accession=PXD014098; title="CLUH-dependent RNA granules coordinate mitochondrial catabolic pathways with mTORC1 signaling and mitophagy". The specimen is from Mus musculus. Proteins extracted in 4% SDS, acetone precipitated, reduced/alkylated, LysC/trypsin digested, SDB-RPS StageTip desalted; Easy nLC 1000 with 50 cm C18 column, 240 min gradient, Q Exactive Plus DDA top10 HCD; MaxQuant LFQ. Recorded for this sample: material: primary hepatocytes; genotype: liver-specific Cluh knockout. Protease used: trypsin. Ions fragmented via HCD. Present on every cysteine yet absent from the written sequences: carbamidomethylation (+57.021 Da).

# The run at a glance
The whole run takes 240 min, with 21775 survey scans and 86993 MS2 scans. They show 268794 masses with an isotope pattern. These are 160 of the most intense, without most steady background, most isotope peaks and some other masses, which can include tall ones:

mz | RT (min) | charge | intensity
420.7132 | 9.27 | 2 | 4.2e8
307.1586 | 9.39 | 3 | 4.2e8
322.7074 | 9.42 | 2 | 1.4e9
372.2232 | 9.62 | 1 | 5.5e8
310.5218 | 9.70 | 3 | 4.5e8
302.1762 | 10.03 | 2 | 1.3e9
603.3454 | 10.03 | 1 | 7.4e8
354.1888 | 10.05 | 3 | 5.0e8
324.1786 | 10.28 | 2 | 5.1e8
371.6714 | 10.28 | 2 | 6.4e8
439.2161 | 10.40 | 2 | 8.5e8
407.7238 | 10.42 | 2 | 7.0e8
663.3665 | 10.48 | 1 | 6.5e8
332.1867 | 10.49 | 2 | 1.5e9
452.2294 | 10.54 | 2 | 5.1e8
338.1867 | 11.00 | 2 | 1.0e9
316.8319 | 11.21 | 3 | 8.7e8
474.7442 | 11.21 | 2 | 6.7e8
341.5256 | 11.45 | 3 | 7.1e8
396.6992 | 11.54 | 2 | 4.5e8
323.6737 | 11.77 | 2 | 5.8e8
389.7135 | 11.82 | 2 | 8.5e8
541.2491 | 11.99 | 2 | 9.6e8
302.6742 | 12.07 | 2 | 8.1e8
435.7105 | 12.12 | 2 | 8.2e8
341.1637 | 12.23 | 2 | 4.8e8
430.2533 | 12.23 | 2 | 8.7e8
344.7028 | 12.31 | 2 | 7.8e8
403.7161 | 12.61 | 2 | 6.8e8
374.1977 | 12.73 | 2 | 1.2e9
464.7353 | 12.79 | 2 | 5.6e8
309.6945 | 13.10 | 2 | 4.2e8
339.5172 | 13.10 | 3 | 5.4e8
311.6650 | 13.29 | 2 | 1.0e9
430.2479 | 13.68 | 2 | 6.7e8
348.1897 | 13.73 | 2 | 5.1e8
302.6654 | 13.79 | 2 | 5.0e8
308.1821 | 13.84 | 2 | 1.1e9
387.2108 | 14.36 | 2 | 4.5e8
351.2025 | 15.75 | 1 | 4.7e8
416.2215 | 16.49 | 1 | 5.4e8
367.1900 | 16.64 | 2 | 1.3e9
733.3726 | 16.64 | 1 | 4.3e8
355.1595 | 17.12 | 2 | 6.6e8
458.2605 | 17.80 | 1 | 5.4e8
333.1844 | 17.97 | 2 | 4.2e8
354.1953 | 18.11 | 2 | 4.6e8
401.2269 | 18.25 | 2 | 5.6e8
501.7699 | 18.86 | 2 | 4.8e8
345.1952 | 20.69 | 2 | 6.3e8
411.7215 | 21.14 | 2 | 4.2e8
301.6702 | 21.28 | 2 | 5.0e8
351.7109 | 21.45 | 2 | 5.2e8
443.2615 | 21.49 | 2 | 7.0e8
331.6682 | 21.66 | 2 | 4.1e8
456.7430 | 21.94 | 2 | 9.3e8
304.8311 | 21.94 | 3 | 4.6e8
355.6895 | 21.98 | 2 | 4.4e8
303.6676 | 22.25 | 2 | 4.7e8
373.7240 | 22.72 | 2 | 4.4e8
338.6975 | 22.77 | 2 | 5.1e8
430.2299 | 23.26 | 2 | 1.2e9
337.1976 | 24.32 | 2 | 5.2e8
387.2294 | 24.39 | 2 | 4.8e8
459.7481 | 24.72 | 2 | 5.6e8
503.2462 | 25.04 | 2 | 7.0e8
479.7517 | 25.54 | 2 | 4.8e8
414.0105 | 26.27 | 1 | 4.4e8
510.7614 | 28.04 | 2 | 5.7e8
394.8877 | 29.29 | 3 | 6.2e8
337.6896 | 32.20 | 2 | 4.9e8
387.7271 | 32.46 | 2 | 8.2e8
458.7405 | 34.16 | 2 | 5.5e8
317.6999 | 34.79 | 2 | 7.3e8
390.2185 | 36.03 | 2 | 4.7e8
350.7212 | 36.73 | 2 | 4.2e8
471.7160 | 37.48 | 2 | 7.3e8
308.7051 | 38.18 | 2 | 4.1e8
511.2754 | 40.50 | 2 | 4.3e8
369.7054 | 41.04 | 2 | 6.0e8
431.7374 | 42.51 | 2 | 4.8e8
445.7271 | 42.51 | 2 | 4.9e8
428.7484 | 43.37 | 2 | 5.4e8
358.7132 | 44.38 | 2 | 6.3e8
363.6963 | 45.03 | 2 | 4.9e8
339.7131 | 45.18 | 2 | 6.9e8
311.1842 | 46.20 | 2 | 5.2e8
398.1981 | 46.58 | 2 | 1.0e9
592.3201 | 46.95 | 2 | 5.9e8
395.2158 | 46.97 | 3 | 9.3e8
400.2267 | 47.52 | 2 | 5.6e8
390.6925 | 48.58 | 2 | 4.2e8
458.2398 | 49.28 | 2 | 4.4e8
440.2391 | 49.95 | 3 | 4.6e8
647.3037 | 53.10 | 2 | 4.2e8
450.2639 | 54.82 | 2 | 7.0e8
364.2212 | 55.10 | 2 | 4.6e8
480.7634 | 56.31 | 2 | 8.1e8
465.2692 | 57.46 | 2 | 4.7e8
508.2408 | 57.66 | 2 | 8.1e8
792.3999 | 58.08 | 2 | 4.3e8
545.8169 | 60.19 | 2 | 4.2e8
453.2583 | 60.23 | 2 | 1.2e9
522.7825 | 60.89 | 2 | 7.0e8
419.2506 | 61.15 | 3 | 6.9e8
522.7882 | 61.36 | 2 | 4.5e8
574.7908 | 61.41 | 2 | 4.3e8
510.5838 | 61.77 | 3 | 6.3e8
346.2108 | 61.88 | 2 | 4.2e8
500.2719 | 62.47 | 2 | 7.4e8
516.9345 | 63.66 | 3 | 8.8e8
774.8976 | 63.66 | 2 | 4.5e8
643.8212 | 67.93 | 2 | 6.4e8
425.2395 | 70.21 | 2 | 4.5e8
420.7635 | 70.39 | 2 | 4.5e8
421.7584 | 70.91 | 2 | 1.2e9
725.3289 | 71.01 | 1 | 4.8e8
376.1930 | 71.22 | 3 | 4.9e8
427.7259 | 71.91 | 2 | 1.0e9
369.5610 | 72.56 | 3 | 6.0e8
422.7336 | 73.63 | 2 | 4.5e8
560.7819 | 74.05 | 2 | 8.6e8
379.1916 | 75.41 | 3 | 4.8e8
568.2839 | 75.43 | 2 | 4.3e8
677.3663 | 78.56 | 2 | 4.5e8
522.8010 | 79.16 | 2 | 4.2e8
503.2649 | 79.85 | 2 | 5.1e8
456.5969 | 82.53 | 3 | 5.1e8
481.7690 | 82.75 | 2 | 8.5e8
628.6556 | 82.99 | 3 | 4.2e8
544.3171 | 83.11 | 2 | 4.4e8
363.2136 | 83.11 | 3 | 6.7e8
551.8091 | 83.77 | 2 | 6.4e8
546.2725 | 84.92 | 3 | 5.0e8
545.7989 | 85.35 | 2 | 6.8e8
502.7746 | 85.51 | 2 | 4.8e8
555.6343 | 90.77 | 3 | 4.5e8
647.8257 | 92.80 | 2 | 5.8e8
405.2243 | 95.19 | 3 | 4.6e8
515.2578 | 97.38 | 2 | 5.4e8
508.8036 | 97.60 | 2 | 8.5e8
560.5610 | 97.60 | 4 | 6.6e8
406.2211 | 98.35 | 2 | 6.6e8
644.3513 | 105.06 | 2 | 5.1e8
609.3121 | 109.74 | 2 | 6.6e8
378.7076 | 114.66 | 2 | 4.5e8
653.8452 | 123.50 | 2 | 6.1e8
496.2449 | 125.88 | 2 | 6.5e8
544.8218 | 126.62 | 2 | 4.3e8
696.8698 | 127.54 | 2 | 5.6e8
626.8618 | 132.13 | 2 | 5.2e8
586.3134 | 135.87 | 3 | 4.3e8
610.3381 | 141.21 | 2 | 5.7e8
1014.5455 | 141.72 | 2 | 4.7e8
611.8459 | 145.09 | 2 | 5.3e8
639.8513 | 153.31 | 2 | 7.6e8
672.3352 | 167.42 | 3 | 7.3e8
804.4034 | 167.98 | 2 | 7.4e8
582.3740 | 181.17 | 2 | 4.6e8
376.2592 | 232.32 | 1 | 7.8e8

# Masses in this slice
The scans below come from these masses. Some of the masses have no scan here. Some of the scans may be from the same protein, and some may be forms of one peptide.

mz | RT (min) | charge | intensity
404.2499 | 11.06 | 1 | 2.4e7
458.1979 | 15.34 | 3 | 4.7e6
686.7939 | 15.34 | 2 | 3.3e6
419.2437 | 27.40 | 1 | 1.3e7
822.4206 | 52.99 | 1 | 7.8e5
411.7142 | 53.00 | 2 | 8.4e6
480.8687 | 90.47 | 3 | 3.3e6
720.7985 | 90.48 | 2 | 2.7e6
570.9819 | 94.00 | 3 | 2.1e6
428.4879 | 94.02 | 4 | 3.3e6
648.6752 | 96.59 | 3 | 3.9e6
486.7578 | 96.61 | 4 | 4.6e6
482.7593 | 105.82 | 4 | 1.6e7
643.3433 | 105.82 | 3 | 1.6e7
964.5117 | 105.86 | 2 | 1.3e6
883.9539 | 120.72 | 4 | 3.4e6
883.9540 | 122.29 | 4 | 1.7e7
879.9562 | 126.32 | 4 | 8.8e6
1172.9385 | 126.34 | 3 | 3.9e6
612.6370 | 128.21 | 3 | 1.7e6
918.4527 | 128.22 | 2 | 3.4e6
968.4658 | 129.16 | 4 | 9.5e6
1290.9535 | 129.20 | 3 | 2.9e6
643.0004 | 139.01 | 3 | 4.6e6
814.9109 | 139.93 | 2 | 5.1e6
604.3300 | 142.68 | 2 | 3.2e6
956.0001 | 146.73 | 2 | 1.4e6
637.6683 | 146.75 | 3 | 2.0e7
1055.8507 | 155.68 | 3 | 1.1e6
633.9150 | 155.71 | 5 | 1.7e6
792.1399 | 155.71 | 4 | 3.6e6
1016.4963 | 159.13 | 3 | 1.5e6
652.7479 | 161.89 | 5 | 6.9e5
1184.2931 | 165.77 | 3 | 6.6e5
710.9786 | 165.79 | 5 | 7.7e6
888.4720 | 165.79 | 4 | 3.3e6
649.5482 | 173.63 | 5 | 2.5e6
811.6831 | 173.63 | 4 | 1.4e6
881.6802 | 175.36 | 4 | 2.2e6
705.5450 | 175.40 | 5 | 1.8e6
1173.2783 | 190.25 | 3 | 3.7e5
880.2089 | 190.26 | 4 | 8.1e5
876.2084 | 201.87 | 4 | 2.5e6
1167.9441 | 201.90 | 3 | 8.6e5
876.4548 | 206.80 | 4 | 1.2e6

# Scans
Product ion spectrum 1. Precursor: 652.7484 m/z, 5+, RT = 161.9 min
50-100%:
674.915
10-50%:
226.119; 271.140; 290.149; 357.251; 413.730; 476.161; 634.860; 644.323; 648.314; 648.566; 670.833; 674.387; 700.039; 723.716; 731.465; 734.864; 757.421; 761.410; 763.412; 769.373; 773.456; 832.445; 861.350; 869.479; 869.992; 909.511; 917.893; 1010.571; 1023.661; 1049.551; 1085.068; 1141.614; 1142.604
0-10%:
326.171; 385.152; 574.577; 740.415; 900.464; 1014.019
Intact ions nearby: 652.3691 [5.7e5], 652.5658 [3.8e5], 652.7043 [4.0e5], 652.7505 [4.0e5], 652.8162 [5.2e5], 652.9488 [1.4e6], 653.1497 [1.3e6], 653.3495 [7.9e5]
Hits: {"AFATAFGVNVLAANIHHPTLGM(ox)TGSGIHTPLK": "high"}
Identified fragments:
761.41 y22³⁺
723.72 y21³⁺
832.45 y24³⁺
1085.07 y21²⁺
357.25 y3
1141.61 y22²⁺
1049.55 y20²⁺
763.41 y15²⁺
700.04 y20³⁺
271.14 int. GVN
648.31 b7-H2O
290.15 b3
909.51 y9
1010.57 y10
1014.02 y19²⁺
900.46 y17²⁺

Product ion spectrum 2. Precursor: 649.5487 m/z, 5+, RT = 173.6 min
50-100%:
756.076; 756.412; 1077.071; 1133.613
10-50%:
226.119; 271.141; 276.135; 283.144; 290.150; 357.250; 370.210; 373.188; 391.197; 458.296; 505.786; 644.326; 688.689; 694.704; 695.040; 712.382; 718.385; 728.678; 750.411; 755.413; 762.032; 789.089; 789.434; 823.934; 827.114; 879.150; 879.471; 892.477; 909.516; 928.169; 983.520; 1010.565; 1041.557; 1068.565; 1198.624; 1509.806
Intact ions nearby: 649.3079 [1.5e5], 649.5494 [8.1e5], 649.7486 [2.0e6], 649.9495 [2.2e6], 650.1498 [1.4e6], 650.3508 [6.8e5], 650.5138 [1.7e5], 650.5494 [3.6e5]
Relative to scan 1, the neutral mass is about 16.00 Da lighter. Shared peaks include scan 1's b3, y3, y9 and y10. Shifted by that mass, divided by the ion's charge: scan 1's y15²⁺ to 755.41, y17²⁺ to 892.48, y20²⁺ to 1041.56, y20³⁺ to 694.70, y21²⁺ to 1077.07.
Hits: {"AFATAFGVNVLAANIHHPTLGMTGSGIHTPLK": "very high"}
Identified fragments:
756.41 y22³⁺ iso1
1077.07 y21²⁺
756.08 y22³⁺
1133.61 y22²⁺
718.39 y21³⁺
755.41 y15²⁺
357.25 y3
909.52 y9
827.11 y24³⁺
1041.56 y20²⁺
290.15 b3
1010.57 y10
695.04 y20³⁺ iso1
879.15 y26³⁺
373.19 b4-H2O
1509.81 y15
271.14 int. GVN
1198.62 y12
694.70 y20³⁺
276.14 int. AFG
1068.57 y21-NH3²⁺
928.17 y27³⁺
892.48 y17²⁺
458.30 y4
370.21 int. GVNV
789.09 y23³⁺
505.79 y10²⁺
823.93 y16²⁺
391.20 b4

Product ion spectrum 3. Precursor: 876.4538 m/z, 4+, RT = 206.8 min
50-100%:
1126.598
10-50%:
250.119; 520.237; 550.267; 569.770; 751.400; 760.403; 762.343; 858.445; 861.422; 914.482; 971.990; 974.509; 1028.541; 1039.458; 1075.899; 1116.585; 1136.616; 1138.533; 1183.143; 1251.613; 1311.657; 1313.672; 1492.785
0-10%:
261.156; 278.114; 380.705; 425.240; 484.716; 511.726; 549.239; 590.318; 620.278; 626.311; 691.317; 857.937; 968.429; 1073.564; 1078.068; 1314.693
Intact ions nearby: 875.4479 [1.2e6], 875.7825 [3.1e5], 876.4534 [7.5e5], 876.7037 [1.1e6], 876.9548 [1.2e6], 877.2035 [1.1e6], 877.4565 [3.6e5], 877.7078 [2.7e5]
Hits: {"NYPEGHQAAAVLPVLDLAQRQN(deam)GWLPISAMNK": "moderate", "NYPEGHQAAAVLPVLDLAQ(deam)RQNGWLPISAMNK": "very low", "NYPEGHQAAAVLPVLDLAQRQ(deam)NGWLPISAMNK": "very low"}
Identified fragments (best match):
1126.60 y20²⁺
250.12 a2
1138.53 b11
760.40 y7
1039.46 b10
520.24 b10²⁺
1075.90 y30³⁺
1028.54 y18²⁺
1251.61 b12
569.77 b11²⁺
1116.59 y10
971.99 y17²⁺
858.45 y15²⁺ iso1
550.27 y5
914.48 y16²⁺
751.40 y20³⁺
1183.14 y21²⁺
511.73 b10-NH3²⁺
1078.07 y19²⁺
278.11 b2
425.24 int. PVLD
857.94 y15²⁺
549.24 int. PEGHQ
626.31 b12²⁺
261.16 y2
968.43 b9
484.72 b9²⁺
380.71 y7²⁺
620.28 int. PEGHQA

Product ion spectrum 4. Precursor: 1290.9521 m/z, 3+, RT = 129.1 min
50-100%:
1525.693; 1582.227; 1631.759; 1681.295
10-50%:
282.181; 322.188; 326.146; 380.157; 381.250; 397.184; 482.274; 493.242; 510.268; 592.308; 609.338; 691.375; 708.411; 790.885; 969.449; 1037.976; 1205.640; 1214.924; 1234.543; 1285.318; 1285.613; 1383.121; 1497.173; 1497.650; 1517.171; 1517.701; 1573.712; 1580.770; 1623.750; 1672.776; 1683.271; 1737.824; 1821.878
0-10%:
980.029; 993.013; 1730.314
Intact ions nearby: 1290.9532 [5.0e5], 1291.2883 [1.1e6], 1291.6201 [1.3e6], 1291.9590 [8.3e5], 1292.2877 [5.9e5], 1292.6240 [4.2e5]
Hits: {"NNPAIVVIGNNGQINYDHQNDGATQALASCQRDFR": "high"}
Identified fragments:
1525.69 y27²⁺
1681.30 y30²⁺
1582.23 y28²⁺
1631.76 y29²⁺
397.18 b4
1037.98 y18²⁺
322.19 y2
510.27 b5
609.34 b6
380.16 b4-NH3
1214.92 y33³⁺
790.89 y14²⁺
708.41 b7
1672.78 y30-NH3²⁺
493.24 b5-NH3
592.31 b6-NH3
1497.17 y26²⁺
1580.77 y14
282.18 int. PAI
1737.82 y31²⁺
1517.17 y27-NH3²⁺
381.25 int. PAIV
691.38 b7-NH3
1821.88 y33²⁺
326.15 b3
969.45 y17²⁺
1383.12 y24²⁺
1573.71 y28-NH3²⁺
482.27 a5

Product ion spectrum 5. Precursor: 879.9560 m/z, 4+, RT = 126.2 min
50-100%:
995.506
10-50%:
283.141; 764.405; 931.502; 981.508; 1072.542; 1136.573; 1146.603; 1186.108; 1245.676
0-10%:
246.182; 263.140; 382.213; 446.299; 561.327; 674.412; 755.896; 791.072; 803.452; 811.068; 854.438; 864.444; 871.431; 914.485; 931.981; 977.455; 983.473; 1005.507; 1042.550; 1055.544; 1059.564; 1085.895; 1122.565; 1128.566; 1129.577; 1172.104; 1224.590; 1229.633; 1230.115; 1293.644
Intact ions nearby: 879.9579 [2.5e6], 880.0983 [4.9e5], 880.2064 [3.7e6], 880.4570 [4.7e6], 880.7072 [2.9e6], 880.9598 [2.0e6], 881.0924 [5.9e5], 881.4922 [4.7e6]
Hits: {"YVSSLTEEISRRGAGTPGQPGQVSQQELDTVVK": "high"}
Identified fragments:
995.51 b19²⁺
1146.60 y10
1136.57 b22²⁺
283.14 int. PGQ
931.50 y8
764.41 y14²⁺
1245.68 y11
1072.54 b21²⁺
1186.11 b23²⁺
803.45 y7
1059.56 y9
755.90 y14-NH3²⁺
674.41 y6
854.44 b16²⁺
791.07 b23³⁺
561.33 y5
914.49 y8-NH3
246.18 y2
263.14 b2
446.30 y4
1229.63 b24²⁺
1042.55 y9-NH3
1129.58 y10-NH3
1293.64 b25²⁺

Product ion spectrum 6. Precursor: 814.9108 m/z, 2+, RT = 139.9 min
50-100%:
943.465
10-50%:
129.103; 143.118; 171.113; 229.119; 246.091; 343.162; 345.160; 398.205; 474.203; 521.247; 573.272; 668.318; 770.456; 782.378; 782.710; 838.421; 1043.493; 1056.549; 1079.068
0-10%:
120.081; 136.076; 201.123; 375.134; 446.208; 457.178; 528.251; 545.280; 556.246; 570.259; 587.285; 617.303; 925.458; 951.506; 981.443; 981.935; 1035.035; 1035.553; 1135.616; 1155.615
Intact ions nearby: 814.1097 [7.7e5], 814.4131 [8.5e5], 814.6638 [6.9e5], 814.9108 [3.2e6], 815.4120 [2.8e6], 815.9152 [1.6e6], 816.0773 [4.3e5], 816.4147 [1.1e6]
Hits: {"VENMVIPTQGHFGIS": "high"}
Identified fragments:
943.47 y9
1056.55 y10
343.16 b3
474.20 b4
345.16 int. NMV
573.27 b5
171.11 int. GI
668.32 int. PTQGHF
229.12 b2
246.09 int. NM
143.12 int. GI-CO
521.25 int. PTQGH
1155.62 y11
925.46 y9-H2O
446.21 a4
201.12 a2
617.30 y6
457.18 b4-NH3
120.08 immonium F
556.25 b5-NH3
545.28 a5
375.13 int. ENM

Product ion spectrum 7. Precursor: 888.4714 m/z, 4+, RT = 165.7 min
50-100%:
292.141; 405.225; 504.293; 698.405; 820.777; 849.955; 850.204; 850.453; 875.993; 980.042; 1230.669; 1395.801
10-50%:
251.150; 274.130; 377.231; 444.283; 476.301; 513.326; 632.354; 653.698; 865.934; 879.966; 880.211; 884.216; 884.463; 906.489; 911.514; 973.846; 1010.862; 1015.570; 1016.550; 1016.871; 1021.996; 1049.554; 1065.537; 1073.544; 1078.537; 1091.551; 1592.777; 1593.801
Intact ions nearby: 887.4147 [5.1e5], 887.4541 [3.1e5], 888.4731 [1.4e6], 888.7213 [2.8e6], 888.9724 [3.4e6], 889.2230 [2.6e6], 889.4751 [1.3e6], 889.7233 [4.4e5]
Hits: {"GPHLVQSDGTVPFWAHAGNAIPSADQIRIAPSLK": "high"}
Identified fragments:
850.45 y32⁴⁺ iso2
850.20 y32⁴⁺ iso1
1230.67 y23²⁺
698.41 y13²⁺
1395.80 y13
504.29 b5
405.23 b4
875.99 y17²⁺
849.96 y32⁴⁺
820.78 y23³⁺
292.14 b3
980.04 y19²⁺
1091.55 b11
884.46 precursor-NH3⁴⁺ iso1
653.70 y19³⁺
911.51 y18²⁺
274.13 b3-H2O
1049.55 y30³⁺
973.85 y28³⁺
377.23 a4
884.22 precursor-NH3⁴⁺
632.35 b6
1015.57 y20²⁺
251.15 int. HL
1078.54 b21²⁺
476.30 a5
513.33 y9²⁺
444.28 y4
1073.54 b11-H2O
906.49 y26³⁺
1022.00 b20²⁺
1592.78 b15

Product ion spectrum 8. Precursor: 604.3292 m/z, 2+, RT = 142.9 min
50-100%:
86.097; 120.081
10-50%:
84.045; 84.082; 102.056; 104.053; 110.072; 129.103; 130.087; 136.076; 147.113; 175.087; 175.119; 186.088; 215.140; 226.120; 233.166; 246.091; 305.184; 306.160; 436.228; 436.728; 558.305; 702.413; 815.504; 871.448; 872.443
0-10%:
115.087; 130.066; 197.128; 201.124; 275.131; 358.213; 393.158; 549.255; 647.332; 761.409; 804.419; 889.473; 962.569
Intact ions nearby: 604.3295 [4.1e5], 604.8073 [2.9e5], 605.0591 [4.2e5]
Hits: {"GGMFLVANLGTK": "high"}
Identified fragments:
86.10 immonium L/I
120.08 immonium F
702.41 y7
104.05 immonium M
129.10 y1-H2O
815.50 y8
84.08 immonium K-NH3
147.11 y1
130.09 y1-NH3
246.09 b3
305.18 y3
186.09 int. AN
393.16 b4
962.57 y9

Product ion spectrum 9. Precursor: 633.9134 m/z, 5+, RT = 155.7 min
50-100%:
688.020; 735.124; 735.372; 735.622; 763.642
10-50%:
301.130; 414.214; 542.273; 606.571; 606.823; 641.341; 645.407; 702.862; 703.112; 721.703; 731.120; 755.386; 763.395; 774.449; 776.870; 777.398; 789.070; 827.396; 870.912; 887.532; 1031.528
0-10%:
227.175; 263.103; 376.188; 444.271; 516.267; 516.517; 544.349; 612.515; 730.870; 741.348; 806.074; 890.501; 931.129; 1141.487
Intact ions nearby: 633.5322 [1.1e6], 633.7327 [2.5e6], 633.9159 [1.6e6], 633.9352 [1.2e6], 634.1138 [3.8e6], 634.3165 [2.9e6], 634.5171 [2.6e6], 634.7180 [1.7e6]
Hits: {"YHIQVCTTTPCMLRDSDSILETLQRK": "very high"}
Identified fragments:
688.02 y17³⁺
542.27 b4
301.13 b2
1031.53 y17²⁺
641.34 b5
774.45 y6
721.70 y18³⁺
645.41 y5
887.53 y7
789.07 y20³⁺
414.21 b3
755.39 y19³⁺
444.27 y7²⁺

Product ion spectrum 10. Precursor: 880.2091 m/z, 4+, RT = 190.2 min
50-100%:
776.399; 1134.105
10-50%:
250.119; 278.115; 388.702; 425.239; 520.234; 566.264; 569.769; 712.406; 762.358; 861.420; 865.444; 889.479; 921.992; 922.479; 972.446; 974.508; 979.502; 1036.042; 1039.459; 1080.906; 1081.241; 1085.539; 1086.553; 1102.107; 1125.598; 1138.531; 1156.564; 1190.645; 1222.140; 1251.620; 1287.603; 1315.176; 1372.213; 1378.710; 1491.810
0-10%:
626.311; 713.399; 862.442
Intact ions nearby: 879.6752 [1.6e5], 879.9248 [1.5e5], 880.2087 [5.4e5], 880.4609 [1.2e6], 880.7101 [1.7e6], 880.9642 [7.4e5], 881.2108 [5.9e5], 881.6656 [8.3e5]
Hits: {"NYPEGHQAAAVLPVLDLAQRQNGWLPISAM(ox)NK": "high"}
Identified fragments:
1134.11 y20²⁺
776.40 y7
1251.62 b12
250.12 a2
1138.53 b11
1039.46 b10
520.23 b10²⁺
1081.24 y30³⁺ iso1
1102.11 y20-CH4SO²⁺
569.77 b11²⁺
388.70 y7²⁺
566.26 y5
865.44 y15²⁺
1125.60 y20-NH3²⁺
425.24 int. PVLD
278.12 b2
1086.55 b30³⁺
1036.04 y18²⁺
979.50 y17²⁺
1080.91 y30³⁺
889.48 y8
1222.14 b23²⁺
1315.18 b24²⁺
1190.65 y21²⁺
921.99 y16²⁺
626.31 b12²⁺

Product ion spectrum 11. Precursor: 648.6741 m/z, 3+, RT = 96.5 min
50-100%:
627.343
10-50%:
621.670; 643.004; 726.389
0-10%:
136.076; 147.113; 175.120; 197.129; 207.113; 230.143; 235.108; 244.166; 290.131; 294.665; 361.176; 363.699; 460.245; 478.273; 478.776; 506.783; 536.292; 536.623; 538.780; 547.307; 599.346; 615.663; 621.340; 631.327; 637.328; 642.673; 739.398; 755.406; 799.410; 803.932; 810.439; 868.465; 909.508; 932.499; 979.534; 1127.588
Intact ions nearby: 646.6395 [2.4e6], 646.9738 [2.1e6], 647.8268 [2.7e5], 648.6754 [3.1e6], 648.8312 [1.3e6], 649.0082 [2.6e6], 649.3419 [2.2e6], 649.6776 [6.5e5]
Hits: {"QLNRQLDM(ox)ILDEQRR": "high"}
Identified fragments:
627.34 precursor-CH4SO³⁺
643.00 precursor-NH3³⁺
294.67 y4²⁺
621.34 b10²⁺
642.67 precursor-H2O³⁺
868.47 b7
506.78 y8-CH4SO²⁺
538.78 y8²⁺
230.14 y3²⁺
175.12 y1
1127.59 y9-CH4SO
799.41 y6-NH3

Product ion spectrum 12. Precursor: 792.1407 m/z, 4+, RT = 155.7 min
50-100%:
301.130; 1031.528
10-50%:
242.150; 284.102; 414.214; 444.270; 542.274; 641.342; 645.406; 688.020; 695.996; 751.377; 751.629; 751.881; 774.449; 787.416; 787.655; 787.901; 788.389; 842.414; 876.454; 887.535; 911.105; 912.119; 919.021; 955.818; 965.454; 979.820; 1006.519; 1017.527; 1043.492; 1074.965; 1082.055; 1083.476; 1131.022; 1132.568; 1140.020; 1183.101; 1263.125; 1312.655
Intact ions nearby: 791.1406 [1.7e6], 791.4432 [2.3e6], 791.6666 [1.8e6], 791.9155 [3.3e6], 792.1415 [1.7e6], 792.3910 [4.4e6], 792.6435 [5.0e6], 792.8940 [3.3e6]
Same neutral mass as scan 9, in a different charge state and at about the same time. Shared peaks include that scan's b4, b5, y5, y6, y7, y7²⁺, y17²⁺ and y17³⁺.
Hits: {"YHIQVCTTTPCMLRDSDSILETLQRK": "high"}
Identified fragments:
301.13 b2
1031.53 y17²⁺
414.21 b3
774.45 y6
645.41 y5
1263.13 y21²⁺
887.54 y7
1083.48 b18²⁺
1312.66 y22²⁺
955.82 y24³⁺
1183.10 y20²⁺
641.34 b5
1132.57 y19²⁺
242.15 int. IQ
444.27 y7²⁺
1140.02 b19²⁺
842.41 y21³⁺
751.63 y25⁴⁺ iso1
751.88 y25⁴⁺ iso2
542.27 b4
688.02 y17³⁺
1131.02 b19-H2O²⁺
1082.06 y18²⁺
1074.97 b18-NH3²⁺
751.38 y25⁴⁺

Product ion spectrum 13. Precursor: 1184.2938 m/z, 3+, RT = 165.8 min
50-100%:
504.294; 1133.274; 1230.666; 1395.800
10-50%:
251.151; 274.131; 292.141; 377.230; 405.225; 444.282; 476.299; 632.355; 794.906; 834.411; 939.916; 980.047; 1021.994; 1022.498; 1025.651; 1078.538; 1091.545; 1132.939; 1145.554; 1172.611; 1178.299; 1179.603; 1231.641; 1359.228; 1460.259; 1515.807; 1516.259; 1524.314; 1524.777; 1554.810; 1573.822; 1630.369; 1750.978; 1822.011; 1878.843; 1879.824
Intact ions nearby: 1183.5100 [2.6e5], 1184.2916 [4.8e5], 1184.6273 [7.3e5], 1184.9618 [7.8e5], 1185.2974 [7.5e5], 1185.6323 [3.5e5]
Same neutral mass as scan 7, at another charge and at about the same time. Shared peaks include that scan's b6, b11, b20²⁺, b21²⁺, y4, y13, y19²⁺ and y23²⁺.
Hits: {"GPHLVQSDGTVPFWAHAGNAIPSADQIRIAPSLK": "high"}
Identified fragments:
1395.80 y13
504.29 b5
1133.27 y32³⁺ iso1
1230.67 y23²⁺
405.23 b4
1078.54 b21²⁺
292.14 b3
1573.82 y30²⁺
1091.55 b11
1460.26 y28²⁺
1359.23 y26²⁺
1022.50 b20²⁺ iso1
632.36 b6
1132.94 y32³⁺
1750.98 y17
377.23 a4
834.41 b8
1025.65 y9
274.13 b3-H2O
444.28 y4
980.05 y19²⁺
1021.99 b20²⁺
1630.37 y31²⁺
1822.01 y18
251.15 int. HL
1178.30 precursor-H2O³⁺
476.30 a5

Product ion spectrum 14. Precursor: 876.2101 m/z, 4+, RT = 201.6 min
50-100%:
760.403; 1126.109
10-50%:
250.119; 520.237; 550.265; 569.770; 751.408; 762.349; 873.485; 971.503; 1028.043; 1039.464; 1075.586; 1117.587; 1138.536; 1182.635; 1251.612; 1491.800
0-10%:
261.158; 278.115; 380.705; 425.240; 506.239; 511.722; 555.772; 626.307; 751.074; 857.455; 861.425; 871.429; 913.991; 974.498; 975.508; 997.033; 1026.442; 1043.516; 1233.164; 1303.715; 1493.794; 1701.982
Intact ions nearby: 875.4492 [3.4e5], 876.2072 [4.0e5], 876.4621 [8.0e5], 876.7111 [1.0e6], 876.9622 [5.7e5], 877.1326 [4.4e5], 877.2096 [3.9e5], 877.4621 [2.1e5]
Compared with scan 10, this peptide measures about 16.00 Da lighter. The peaks in common include scan 10's b2, b10, b10²⁺, b11, b11²⁺, b12 and b12²⁺. Shifted by that mass, divided by the ion's charge: scan 10's y5 to 550.27, y7 to 760.40, y7²⁺ to 380.71, y8 to 873.49, y15²⁺ to 857.46.
Hits: {"NYPEGHQAAAVLPVLDLAQRQNGWLPISAMNK": "high"}
Identified fragments:
1126.11 y20²⁺
760.40 y7
250.12 a2
1138.54 b11
520.24 b10²⁺
1039.46 b10
1251.61 b12
1028.04 y18²⁺
971.50 y17²⁺
1075.59 y30³⁺
873.49 y8
550.27 y5
1117.59 y20-NH3²⁺
569.77 b11²⁺
1182.64 y21²⁺
751.41 y20³⁺ iso1
511.72 b10-NH3²⁺
278.12 b2
380.71 y7²⁺
913.99 y16²⁺
425.24 int. PVLD
751.07 y20³⁺
626.31 b12²⁺
857.46 y15²⁺
261.16 y2

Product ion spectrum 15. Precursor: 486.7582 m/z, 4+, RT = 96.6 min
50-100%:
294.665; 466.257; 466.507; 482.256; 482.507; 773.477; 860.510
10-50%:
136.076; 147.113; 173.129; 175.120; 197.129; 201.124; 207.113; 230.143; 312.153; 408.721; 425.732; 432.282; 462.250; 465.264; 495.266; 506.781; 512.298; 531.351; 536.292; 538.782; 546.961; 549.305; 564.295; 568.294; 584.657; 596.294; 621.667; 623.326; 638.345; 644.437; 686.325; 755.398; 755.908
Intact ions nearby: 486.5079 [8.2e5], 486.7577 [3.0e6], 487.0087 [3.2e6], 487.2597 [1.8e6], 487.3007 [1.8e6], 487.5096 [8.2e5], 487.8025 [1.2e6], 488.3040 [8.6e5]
The same neutral mass as scan 11, in a different charge state and at about the same time. Recurring here: scan 11's y1, y3²⁺, y4²⁺ and y8²⁺.
Hits: {"QLNRQLDM(ox)ILDEQRR": "very high"}
Identified fragments:
482.26 precursor-H2O⁴⁺
294.67 y4²⁺
482.51 precursor-NH3⁴⁺
564.30 y9-CH4SO²⁺
506.78 y8-CH4SO²⁺
623.33 b5-NH3
465.26 y7²⁺
408.72 y6²⁺
230.14 y3²⁺
596.29 y9²⁺
495.27 b4-NH3
425.73 b7-H2O²⁺
538.78 y8²⁺
568.29 y13³⁺
512.30 b4
175.12 y1
686.33 y5-NH3
Likely co-fragmented peptide: LSEIVTLAK [z=2] - y1 147.11, b2 201.12, y4 432.28, y5 531.35, y6 644.44, y7 773.48, y8 860.51

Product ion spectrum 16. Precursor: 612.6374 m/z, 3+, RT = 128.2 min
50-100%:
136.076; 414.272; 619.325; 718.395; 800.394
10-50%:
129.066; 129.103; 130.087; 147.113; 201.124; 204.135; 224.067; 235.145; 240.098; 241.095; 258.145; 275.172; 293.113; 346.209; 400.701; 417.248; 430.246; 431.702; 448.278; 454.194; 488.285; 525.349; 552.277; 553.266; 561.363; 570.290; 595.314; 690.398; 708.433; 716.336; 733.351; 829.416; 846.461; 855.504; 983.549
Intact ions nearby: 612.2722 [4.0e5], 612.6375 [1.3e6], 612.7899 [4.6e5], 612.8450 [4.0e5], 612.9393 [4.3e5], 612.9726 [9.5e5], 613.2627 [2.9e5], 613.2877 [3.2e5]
Hits: {"QNLDVYEQQVMAAAQK": "very high"}
Identified fragments:
619.33 y6
136.08 immonium Y
718.40 y7
129.10 y1-H2O
570.29 b5
147.11 y1
488.29 y5
130.09 y1-NH3
454.19 b4-NH3
417.25 y4
846.46 y8
346.21 y3
733.35 b6
553.27 b5-NH3
293.11 int. YE
258.15 y2-NH3
552.28 y10²⁺
275.17 y2

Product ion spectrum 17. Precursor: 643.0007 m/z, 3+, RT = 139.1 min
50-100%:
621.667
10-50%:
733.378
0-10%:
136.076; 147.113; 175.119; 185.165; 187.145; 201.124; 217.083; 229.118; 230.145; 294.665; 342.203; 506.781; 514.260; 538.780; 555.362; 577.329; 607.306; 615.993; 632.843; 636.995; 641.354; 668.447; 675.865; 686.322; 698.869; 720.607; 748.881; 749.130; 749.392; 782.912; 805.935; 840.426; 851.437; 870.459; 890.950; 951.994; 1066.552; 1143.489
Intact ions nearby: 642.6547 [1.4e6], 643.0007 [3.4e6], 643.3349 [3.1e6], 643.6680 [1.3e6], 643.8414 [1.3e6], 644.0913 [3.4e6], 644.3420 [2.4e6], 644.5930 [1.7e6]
Compared with scan 11, this peptide measures about 17.02 Da lighter. Recurring here: that scan's y1, y3²⁺, y4²⁺ and y8²⁺. Moved by the same mass: scan 11's b7 to 851.44.
Hits: {"(pyro)-QLNRQLDM(ox)ILDEQRR": "high"}
Identified fragments:
621.67 precursor-CH4SO³⁺
294.67 y4²⁺
851.44 b7
506.78 y8-CH4SO²⁺
637.00 precursor-H2O³⁺
538.78 y8²⁺
175.12 y1
686.32 y5-NH3
230.15 y3²⁺

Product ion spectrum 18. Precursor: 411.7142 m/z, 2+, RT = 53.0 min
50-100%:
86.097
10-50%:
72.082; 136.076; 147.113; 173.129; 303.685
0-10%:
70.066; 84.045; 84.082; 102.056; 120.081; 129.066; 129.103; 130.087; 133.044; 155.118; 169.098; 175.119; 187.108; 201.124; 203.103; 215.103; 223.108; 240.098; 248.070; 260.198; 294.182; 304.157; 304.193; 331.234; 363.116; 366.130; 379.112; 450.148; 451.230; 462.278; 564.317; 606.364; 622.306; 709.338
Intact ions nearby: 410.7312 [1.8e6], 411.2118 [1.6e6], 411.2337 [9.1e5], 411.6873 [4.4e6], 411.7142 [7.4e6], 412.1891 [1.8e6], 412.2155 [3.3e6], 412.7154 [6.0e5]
Hits: {"LSCMAIK": "very high"}
Identified fragments:
86.10 immonium L/I
147.11 y1
173.13 a2
129.10 y1-H2O
363.12 int. CMA
84.08 immonium K-NH3
130.09 y1-NH3
201.12 b2
450.15 int. SCMA
260.20 y2
622.31 y5
709.34 y6
331.23 y3
379.11 int. SCM
133.04 immonium C(cam)
462.28 y4
248.07 int. SC

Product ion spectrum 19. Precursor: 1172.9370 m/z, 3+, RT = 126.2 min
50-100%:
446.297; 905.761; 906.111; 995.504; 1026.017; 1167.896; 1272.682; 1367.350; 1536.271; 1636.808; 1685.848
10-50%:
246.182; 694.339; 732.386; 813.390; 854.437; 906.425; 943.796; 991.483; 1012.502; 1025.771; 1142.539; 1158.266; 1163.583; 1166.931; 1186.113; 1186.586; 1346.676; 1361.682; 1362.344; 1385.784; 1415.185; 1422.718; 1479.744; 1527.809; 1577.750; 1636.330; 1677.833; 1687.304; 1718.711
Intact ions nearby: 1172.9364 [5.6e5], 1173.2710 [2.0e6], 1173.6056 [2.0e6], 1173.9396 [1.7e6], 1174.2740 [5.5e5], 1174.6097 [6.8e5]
Same neutral mass as scan 5, in a different charge state and at about the same time. Recurring here: that scan's b16²⁺, b19²⁺, b23²⁺, y2 and y4.
Hits: {"YVSSLTEEISRRGAGTPGQPGQVSQQELDTVVK": "low"}
Identified fragments:
1536.27 b29²⁺
995.50 b19²⁺
446.30 y4
1685.85 b32²⁺
1166.93 precursor-H2O³⁺
1636.33 b31²⁺
246.18 y2
1577.75 b30-H2O²⁺
1186.11 b23²⁺
854.44 b16²⁺
1527.81 y14

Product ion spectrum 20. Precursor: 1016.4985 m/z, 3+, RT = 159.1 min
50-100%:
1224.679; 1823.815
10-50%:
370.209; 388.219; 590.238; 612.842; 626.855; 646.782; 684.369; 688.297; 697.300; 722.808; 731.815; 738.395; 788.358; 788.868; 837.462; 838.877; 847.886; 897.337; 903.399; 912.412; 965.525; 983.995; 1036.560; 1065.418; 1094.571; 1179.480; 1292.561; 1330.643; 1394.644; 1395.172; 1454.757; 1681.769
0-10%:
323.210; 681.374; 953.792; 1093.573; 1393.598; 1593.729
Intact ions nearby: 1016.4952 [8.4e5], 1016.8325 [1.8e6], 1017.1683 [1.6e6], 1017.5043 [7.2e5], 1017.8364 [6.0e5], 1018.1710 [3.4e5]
Hits: {"SGRFCCEPAGGLTSLTEPPKGPGFGVQAGL": "high"}
Identified fragments:
1224.68 y13
1823.82 b17
612.84 y13²⁺
897.34 b7
1330.64 b26²⁺
838.88 b16-H2O²⁺
847.89 b16²⁺
697.30 b13²⁺
731.82 b14-H2O²⁺
1292.56 b12
646.78 b12²⁺
1394.64 b27²⁺
903.40 b17-H2O²⁺
1065.42 b9
388.22 y4
912.41 b17²⁺
688.30 b13-H2O²⁺
1179.48 b11
1454.76 y15
788.36 b15-H2O²⁺
590.24 b11²⁺
370.21 y4-H2O
1593.73 b15
1393.60 b13
323.21 int. PPK

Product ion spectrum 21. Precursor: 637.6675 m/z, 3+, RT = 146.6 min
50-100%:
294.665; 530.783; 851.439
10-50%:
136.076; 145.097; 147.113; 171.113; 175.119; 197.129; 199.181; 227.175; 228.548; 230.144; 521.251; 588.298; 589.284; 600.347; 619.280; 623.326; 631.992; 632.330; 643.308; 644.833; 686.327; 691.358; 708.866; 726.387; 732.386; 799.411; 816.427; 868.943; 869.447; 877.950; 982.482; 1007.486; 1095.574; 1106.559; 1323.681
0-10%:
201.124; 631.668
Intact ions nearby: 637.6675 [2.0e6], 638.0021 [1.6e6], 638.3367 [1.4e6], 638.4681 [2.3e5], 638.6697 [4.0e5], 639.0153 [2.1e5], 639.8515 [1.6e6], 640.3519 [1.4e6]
Relative to scan 17, this peptide measures about 16.00 Da lighter. Recurring here: that scan's b7, y1, y3²⁺ and y4²⁺. Shifted by that mass, divided by the ion's charge: scan 17's y8²⁺ to 530.78.
Hits: {"(pyro)-QLNRQLDMILDEQRR": "very high"}
Identified fragments:
530.78 y8²⁺
851.44 b7
294.67 y4²⁺
230.14 y3²⁺
982.48 b8
175.12 y1
799.41 y6-NH3
1323.68 b11
632.33 precursor-NH3³⁺ iso1
869.45 b14²⁺ iso1
686.33 y5-NH3
199.18 int. IL-CO
631.99 precursor-NH3³⁺
1095.57 b9
588.30 y9²⁺
708.87 y11²⁺
644.83 y10²⁺
623.33 b5
868.94 b14²⁺
227.18 int. IL
197.13 a2
816.43 y6
631.67 precursor-H2O³⁺

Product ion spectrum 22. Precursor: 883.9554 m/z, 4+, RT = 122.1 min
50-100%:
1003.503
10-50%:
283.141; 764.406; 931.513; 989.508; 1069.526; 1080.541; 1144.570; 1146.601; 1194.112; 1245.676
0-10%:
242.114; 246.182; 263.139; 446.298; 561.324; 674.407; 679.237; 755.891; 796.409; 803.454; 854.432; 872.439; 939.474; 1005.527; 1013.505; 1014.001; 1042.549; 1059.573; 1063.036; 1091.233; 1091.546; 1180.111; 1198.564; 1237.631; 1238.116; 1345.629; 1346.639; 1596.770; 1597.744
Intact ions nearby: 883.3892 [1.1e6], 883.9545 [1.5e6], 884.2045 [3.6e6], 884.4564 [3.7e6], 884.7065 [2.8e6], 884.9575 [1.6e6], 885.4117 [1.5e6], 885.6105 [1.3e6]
Hits: {"YVSSLTEEISRRGAGTP(ox)GQPGQVSQQELDTVVK": "very low"}
Identified fragments:
1003.50 b19²⁺
1146.60 y10
1144.57 b22²⁺
283.14 int. GQP
764.41 y14²⁺
931.51 y8
1245.68 y11
1080.54 b21²⁺
1194.11 b23²⁺
803.45 y7
939.47 b18²⁺
1059.57 y9
674.41 y6
854.43 b16²⁺
263.14 b2
561.32 y5
246.18 y2
446.30 y4
1237.63 b24²⁺
755.89 y14-NH3²⁺
796.41 b23³⁺
1042.55 y9-NH3

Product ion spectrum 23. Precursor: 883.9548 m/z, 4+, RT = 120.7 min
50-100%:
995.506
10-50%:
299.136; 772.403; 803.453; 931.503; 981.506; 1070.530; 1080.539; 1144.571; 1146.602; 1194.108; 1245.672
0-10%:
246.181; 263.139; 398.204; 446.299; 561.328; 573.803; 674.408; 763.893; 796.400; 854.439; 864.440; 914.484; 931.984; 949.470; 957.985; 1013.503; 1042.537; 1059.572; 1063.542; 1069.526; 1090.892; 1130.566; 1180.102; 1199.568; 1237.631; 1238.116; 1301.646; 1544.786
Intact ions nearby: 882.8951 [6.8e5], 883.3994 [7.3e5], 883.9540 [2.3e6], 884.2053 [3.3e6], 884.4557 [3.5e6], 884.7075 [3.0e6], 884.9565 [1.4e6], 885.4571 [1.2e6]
Hits: {"YVSSLTEEISRRGAGTPGQP(ox)GQVSQQELDTVVK": "low"}
Identified fragments:
995.51 b19²⁺
1146.60 y10
1144.57 b22²⁺
299.14 int. GQP(ox)
772.40 y14²⁺
1194.11 b23²⁺
1080.54 b21²⁺
803.45 y7
1245.67 y11
446.30 y4
263.14 b2
1059.57 y9
674.41 y6
796.40 b23³⁺
561.33 y5
854.44 b16²⁺
914.48 y8-NH3
763.89 y14-NH3²⁺
1090.89 y31³⁺
398.20 int. P(ox)GQV
246.18 y2
1042.54 y9-NH3
573.80 y10²⁺
1301.65 b25²⁺

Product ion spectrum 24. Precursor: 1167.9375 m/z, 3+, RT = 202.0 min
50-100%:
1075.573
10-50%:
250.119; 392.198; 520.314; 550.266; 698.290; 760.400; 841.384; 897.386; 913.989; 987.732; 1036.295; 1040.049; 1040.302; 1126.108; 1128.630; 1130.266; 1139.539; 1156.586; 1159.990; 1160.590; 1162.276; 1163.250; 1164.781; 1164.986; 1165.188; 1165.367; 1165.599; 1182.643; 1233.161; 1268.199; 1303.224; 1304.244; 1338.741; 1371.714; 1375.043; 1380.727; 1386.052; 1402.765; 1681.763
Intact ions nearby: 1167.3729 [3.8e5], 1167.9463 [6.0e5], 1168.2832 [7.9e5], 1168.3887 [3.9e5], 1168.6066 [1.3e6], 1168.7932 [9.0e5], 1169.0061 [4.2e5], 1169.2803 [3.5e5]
Same neutral mass as scan 14, at another charge and at about the same time. Shared peaks include that scan's y5, y7, y16²⁺, y20²⁺, y21²⁺ and y30³⁺.
Hits: {"NYPEGHQAAAVLPVLDLAQRQNGWLPISAMNK": "high"}
Identified fragments:
1075.57 y30³⁺
760.40 y7
1371.71 b25²⁺
1162.28 precursor-NH3³⁺
1338.74 y25²⁺
1182.64 y21²⁺
1303.22 y24²⁺
1402.77 y26²⁺
698.29 b6
550.27 y5
1126.11 y20²⁺
913.99 y16²⁺
897.39 b8
250.12 a2
392.20 y3

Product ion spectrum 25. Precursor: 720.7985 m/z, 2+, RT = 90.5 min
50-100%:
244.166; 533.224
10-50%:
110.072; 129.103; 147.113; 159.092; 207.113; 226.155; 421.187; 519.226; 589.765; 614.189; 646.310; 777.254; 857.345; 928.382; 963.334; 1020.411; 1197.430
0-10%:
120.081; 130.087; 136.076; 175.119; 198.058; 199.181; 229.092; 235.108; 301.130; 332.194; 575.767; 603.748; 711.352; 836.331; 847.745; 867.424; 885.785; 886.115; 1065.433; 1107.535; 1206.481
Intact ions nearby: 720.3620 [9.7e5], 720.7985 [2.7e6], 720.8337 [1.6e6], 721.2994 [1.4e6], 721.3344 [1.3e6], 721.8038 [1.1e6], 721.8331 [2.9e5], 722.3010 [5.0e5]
Hits: {"SFWYHDMDDPK": "very high"}
Identified fragments:
244.17 y2
159.09 immonium W
1197.43 b9
110.07 immonium H
129.10 y1-H2O
147.11 y1
226.16 y2-H2O
207.11 a2
857.35 y7
1020.41 y8
421.19 b3
120.08 immonium F
130.09 y1-NH3
836.33 b6
136.08 immonium Y
1206.48 y9
301.13 int. YH
603.75 y9²⁺
235.11 b2

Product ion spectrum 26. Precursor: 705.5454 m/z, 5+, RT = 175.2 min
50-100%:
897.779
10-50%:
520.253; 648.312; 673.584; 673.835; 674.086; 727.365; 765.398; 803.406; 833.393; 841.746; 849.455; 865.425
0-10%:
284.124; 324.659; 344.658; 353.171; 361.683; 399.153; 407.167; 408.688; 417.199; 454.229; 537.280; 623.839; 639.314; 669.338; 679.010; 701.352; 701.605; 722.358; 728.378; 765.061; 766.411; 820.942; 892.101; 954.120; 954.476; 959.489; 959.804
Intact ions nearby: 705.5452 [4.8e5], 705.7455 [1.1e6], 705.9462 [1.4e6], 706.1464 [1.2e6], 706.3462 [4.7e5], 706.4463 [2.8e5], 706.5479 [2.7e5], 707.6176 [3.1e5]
Hits: {"GHPDLQGQPADDIFESIGDRELRQVFEGQNR": "high"}
Identified fragments:
897.78 y23³⁺
841.75 y21³⁺
648.31 b6
833.39 b8
865.43 y22³⁺
803.41 y20³⁺
765.40 y19³⁺ iso1
727.37 y18³⁺
520.25 b5
353.17 b7²⁺
623.84 y10²⁺
324.66 b6²⁺
765.06 y19³⁺
417.20 b8²⁺
766.41 y12²⁺
399.15 int. PADD
454.23 int. PDLQ
284.12 int. PAD
407.17 b4
408.69 b8-NH3²⁺
639.31 int. PDLQGQ
344.66 b7-NH3²⁺

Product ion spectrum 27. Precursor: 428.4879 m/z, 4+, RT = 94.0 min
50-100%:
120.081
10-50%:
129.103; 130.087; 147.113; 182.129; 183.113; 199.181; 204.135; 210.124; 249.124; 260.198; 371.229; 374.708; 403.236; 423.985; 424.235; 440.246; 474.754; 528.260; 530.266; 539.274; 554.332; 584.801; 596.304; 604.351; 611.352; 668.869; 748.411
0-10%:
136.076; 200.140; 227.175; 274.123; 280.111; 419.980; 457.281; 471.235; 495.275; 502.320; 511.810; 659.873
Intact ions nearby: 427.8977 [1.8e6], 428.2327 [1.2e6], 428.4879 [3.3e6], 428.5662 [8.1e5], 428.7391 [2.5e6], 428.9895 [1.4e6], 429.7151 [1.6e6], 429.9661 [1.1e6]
Hits: {"QVFEGQNRIHLEIK": "very high"}
Identified fragments:
120.08 immonium F
129.10 y1-H2O
604.35 y10²⁺
147.11 y1
260.20 y2
130.09 y1-NH3
668.87 y11²⁺
424.24 precursor-NH3⁴⁺
423.99 precursor-H2O⁴⁺
596.30 b10-H2O²⁺
403.24 y10³⁺
371.23 y3-H2O
210.12 b2-H2O
511.81 y8²⁺
471.24 b8-H2O²⁺
659.87 y11-H2O²⁺
495.28 y12³⁺
200.14 a2
502.32 y4
Likely co-fragmented peptide: ILCFHGPPGVGK [z=3] - y2 204.14, b2 227.18, y5 457.28, y6 554.33, y7 611.35, y8 748.41

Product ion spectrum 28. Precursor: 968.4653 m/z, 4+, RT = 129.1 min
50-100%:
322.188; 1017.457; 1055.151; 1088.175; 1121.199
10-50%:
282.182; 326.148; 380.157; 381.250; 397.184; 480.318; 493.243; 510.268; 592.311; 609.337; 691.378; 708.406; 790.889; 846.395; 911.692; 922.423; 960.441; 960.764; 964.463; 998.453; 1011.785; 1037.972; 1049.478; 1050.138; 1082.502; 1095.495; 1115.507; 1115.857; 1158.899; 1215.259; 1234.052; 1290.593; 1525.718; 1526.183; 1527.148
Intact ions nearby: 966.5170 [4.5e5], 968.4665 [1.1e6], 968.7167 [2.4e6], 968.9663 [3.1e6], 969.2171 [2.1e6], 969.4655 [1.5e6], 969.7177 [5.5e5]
Same neutral mass as scan 4, in a different charge state and at about the same time. The peaks in common include scan 4's b3, b4, b5, b6, b7, y2, y14²⁺ and y18²⁺.
Hits: {"NNPAIVVIGNNGQINYDHQNDGATQALASCQRDFR": "high"}
Identified fragments:
1017.46 y27³⁺
1055.15 y28³⁺
1088.18 y29³⁺
1121.20 y30³⁺
322.19 y2
397.18 b4
380.16 b4-NH3
510.27 b5
282.18 int. PAI
381.25 int. PAIV
790.89 y14²⁺
1234.05 y21²⁺
609.34 b6
998.45 y26³⁺
493.24 b5-NH3
1037.97 y18²⁺
480.32 int. PAIVV
592.31 b6-NH3
1290.59 y22²⁺
960.44 y25³⁺
708.41 b7
326.15 b3
1158.90 y31³⁺
691.38 b7-NH3
1095.50 y19²⁺
922.42 y24³⁺

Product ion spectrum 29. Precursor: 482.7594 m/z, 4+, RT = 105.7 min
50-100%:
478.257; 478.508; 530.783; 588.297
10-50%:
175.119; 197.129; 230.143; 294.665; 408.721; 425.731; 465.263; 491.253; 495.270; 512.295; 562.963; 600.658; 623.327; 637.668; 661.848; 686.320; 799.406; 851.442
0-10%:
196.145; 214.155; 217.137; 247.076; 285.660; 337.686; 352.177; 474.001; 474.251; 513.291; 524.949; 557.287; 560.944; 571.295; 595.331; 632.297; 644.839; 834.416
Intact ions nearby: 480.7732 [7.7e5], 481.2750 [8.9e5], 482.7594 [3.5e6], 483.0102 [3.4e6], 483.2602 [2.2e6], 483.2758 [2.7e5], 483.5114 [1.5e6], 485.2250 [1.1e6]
Against scan 11, the neutral mass is about 15.99 Da lighter. The peaks in common include that scan's y1, y3²⁺ and y4²⁺. Shifted by that mass, divided by the ion's charge: scan 11's y8²⁺ to 530.78.
Hits: {"QLNRQLDMILDEQRR": "very high"}
Identified fragments:
478.26 precursor-H2O⁴⁺
478.51 precursor-NH3⁴⁺
588.30 y9²⁺
530.78 y8²⁺
294.67 y4²⁺
562.96 y13³⁺
408.72 y6²⁺
623.33 b5-NH3
465.26 y7²⁺
230.14 y3²⁺
425.73 b7-H2O²⁺
600.66 y14³⁺
512.30 b4
495.27 b4-NH3
175.12 y1
851.44 b7-NH3
799.41 b13²⁺
686.32 y5-NH3
661.85 b11-H2O²⁺
491.25 b8-H2O²⁺
644.84 y10²⁺
214.16 a2
352.18 y5²⁺
285.66 y4-H2O²⁺
524.95 y12³⁺
571.30 y4-NH3
247.08 int. DM

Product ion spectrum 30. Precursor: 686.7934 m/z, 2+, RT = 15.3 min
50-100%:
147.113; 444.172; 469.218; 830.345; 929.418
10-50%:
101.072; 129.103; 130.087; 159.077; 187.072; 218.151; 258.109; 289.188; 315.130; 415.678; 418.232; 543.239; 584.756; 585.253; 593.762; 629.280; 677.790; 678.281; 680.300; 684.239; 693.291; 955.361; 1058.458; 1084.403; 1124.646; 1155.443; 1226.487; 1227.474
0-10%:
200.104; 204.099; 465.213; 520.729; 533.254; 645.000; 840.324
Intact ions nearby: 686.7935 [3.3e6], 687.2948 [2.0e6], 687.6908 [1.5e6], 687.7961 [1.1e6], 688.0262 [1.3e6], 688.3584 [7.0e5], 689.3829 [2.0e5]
Hits: {"DAQEVHCDEAAK": "very high"}
Identified fragments:
830.35 y7
444.17 b4
929.42 y8
147.11 y1
585.25 y10-NH3²⁺
693.29 y6
1058.46 y9
678.28 precursor-NH3²⁺
129.10 y1-H2O
315.13 b3
218.15 y2
101.07 immonium Q
629.28 y11²⁺
187.07 b2
1155.44 b10
159.08 a2
418.23 y4
258.11 int. QE
677.79 precursor-H2O²⁺
593.76 y10²⁺
584.76 y10-H2O²⁺
130.09 y1-NH3
289.19 y3
1226.49 b11
1084.40 b9
955.36 b8
680.30 b6
543.24 b5
415.68 y7²⁺
465.21 y8²⁺
533.25 y5
840.32 b7
520.73 y9-H2O²⁺
200.10 int. AQ

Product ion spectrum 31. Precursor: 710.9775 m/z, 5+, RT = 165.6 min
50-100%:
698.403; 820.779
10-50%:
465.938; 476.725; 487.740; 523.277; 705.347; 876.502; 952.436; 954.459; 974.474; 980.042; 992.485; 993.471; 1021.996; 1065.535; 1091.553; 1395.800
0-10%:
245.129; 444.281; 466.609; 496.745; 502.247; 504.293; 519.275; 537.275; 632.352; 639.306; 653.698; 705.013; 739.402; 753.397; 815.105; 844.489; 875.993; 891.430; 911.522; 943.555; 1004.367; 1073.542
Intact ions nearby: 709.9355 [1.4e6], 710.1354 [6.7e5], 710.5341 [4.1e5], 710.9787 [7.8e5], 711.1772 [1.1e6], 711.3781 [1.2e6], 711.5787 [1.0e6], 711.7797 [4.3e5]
The same neutral mass as scan 7, in a different charge state and at about the same time. Recurring here: that scan's y4, y13, y13²⁺, y17²⁺, y18²⁺, y19²⁺, y19³⁺ and y23³⁺.
Hits: {"GPHLVQSDGTVPFWAHAGNAIPSADQIRIAPSLK": "high"}
Identified fragments:
820.78 y23³⁺
698.40 y13²⁺
974.47 b10-H2O
992.49 b10
1395.80 y13
1091.55 b11
487.74 b10-H2O²⁺
980.04 y19²⁺
465.94 y13³⁺
1022.00 b20²⁺
876.50 y17²⁺ iso1
911.52 y18²⁺
739.40 y21³⁺
653.70 y19³⁺
496.75 b10²⁺
537.28 b11-H2O²⁺
504.29 b5
444.28 y4
1073.54 b11-H2O
502.25 int. PFWA
875.99 y17²⁺
632.35 b6
639.31 int. PFWAH
891.43 b9
245.13 int. PF

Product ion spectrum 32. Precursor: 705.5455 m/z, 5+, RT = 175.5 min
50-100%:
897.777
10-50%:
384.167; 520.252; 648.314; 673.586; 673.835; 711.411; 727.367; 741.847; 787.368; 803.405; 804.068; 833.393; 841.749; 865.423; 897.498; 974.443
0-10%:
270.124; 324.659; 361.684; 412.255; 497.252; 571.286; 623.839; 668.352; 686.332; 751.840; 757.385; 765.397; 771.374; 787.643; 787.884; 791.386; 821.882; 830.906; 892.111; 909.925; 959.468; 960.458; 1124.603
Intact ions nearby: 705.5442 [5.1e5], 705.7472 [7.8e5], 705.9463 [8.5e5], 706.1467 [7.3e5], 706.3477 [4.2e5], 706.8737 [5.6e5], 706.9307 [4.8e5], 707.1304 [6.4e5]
The same precursor as scan 26 and at about the same time. Shared peaks include scan 26's b6²⁺, b8, y10²⁺, y18³⁺, y20³⁺, y21³⁺, y22³⁺ and y23³⁺.
Hits: {"GHPDLQGQPADDIFESIGDRELRQVFEGQNR": "high"}
Identified fragments:
897.78 y23³⁺
841.75 y21³⁺
648.31 b6
727.37 y18³⁺
833.39 b8
803.41 y20³⁺
865.42 y22³⁺
520.25 b5
623.84 y10²⁺
324.66 b6²⁺
959.47 y25³⁺
960.46 y8-NH3

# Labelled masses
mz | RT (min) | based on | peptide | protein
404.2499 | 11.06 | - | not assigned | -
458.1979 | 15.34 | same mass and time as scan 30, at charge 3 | DAQEVHCDEAAK | Btd
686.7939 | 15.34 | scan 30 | DAQEVHCDEAAK | Btd
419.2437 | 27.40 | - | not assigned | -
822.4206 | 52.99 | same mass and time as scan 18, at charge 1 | LSCMAIK | Btd
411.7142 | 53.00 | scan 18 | LSCMAIK | Btd
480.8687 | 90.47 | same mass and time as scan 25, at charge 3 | SFWYHDMDDPK | Btd
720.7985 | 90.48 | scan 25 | SFWYHDMDDPK | Btd
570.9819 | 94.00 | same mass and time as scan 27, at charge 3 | QVFEGQNRIHLEIK | Lman1
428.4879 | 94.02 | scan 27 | QVFEGQNRIHLEIK | Lman1
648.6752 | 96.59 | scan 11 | QLNRQLDM(ox)ILDEQRR | Lman1
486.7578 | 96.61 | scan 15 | QLNRQLDM(ox)ILDEQRR | Lman1
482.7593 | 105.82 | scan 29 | QLNRQLDMILDEQRR | Lman1
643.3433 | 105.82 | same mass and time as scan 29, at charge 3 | QLNRQLDMILDEQRR | Lman1
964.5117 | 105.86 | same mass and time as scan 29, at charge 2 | QLNRQLDMILDEQRR | Lman1
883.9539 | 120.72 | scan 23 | YVSSLTEEISRRGAGTPGQP(ox)GQVSQQELDTVVK (only a guess) | Lman1, if the peptide is right
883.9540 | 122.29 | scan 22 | YVSSLTEEISRRGAGTP(ox)GQPGQVSQQELDTVVK (only a guess) | Lman1, if the peptide is right
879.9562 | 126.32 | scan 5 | YVSSLTEEISRRGAGTPGQPGQVSQQELDTVVK | Lman1
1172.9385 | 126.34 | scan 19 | YVSSLTEEISRRGAGTPGQPGQVSQQELDTVVK (uncertain) | Lman1, if the peptide is right
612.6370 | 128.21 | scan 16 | QNLDVYEQQVMAAAQK | Btd
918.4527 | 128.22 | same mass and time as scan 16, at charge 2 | QNLDVYEQQVMAAAQK | Btd
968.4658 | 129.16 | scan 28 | NNPAIVVIGNNGQINYDHQNDGATQALASCQRDFR | Lman1
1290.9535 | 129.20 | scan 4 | NNPAIVVIGNNGQINYDHQNDGATQALASCQRDFR | Lman1
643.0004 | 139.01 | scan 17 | (pyro)-QLNRQLDM(ox)ILDEQRR | Lman1
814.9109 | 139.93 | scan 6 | VENMVIPTQGHFGIS | Lman1
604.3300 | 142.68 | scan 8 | GGMFLVANLGTK | Btd
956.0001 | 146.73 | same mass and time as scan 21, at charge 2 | (pyro)-QLNRQLDMILDEQRR | Lman1
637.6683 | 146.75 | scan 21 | (pyro)-QLNRQLDMILDEQRR | Lman1
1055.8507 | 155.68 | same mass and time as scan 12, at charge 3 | YHIQVCTTTPCMLRDSDSILETLQRK | Ndufv2
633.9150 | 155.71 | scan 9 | YHIQVCTTTPCMLRDSDSILETLQRK | Ndufv2
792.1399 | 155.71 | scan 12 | YHIQVCTTTPCMLRDSDSILETLQRK | Ndufv2
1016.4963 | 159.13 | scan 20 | SGRFCCEPAGGLTSLTEPPKGPGFGVQAGL | Ndufv2
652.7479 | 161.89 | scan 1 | AFATAFGVNVLAANIHHPTLGM(ox)TGSGIHTPLK | Btd
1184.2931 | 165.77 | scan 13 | GPHLVQSDGTVPFWAHAGNAIPSADQIRIAPSLK | Lman1
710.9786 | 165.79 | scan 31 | GPHLVQSDGTVPFWAHAGNAIPSADQIRIAPSLK | Lman1
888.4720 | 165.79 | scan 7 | GPHLVQSDGTVPFWAHAGNAIPSADQIRIAPSLK | Lman1
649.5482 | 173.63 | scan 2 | AFATAFGVNVLAANIHHPTLGMTGSGIHTPLK | Btd
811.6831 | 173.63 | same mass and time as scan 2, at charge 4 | AFATAFGVNVLAANIHHPTLGMTGSGIHTPLK | Btd
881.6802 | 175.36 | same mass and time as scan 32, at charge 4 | GHPDLQGQPADDIFESIGDRELRQVFEGQNR | Lman1
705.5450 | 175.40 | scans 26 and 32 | GHPDLQGQPADDIFESIGDRELRQVFEGQNR | Lman1
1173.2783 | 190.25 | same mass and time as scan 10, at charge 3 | NYPEGHQAAAVLPVLDLAQRQNGWLPISAM(ox)NK | Ndufv2
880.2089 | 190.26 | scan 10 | NYPEGHQAAAVLPVLDLAQRQNGWLPISAM(ox)NK | Ndufv2
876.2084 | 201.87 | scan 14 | NYPEGHQAAAVLPVLDLAQRQNGWLPISAMNK | Ndufv2
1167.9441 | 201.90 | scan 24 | NYPEGHQAAAVLPVLDLAQRQNGWLPISAMNK | Ndufv2
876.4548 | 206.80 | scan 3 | NYPEGHQAAAVLPVLDLAQRQN(deam)GWLPISAMNK (site uncertain) | Ndufv2

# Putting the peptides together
- Scans 1, 2, 8, 16, 18, 25 and 30: 6 peptides of Biotinidase (Btd, Q8CIF4). These scans cover residues 65-80, 135-153, 264-306 and 351-362 of its 520 residues.
- Scans 3, 9, 10, 12, 14, 20 and 24: 3 peptides of NADH dehydrogenase [ubiquinone] flavoprotein 2, mitochondrial (Ndufv2, Q9D6J6). These scans cover residues 68-99, 129-154 and 219-248 of its 248 residues.
- Scans 4, 5, 6, 7, 11, 13, 15, 17, 21, 26, 27, 28, 29, 31 and 32: 7 peptides of Protein ERGIC-53 (Lman1, Q9D0F3). These scans cover residues 62-95, 169-203, 241-255 and 318-402 of its 517 residues. Scans 19, 22 and 23 may belong here too.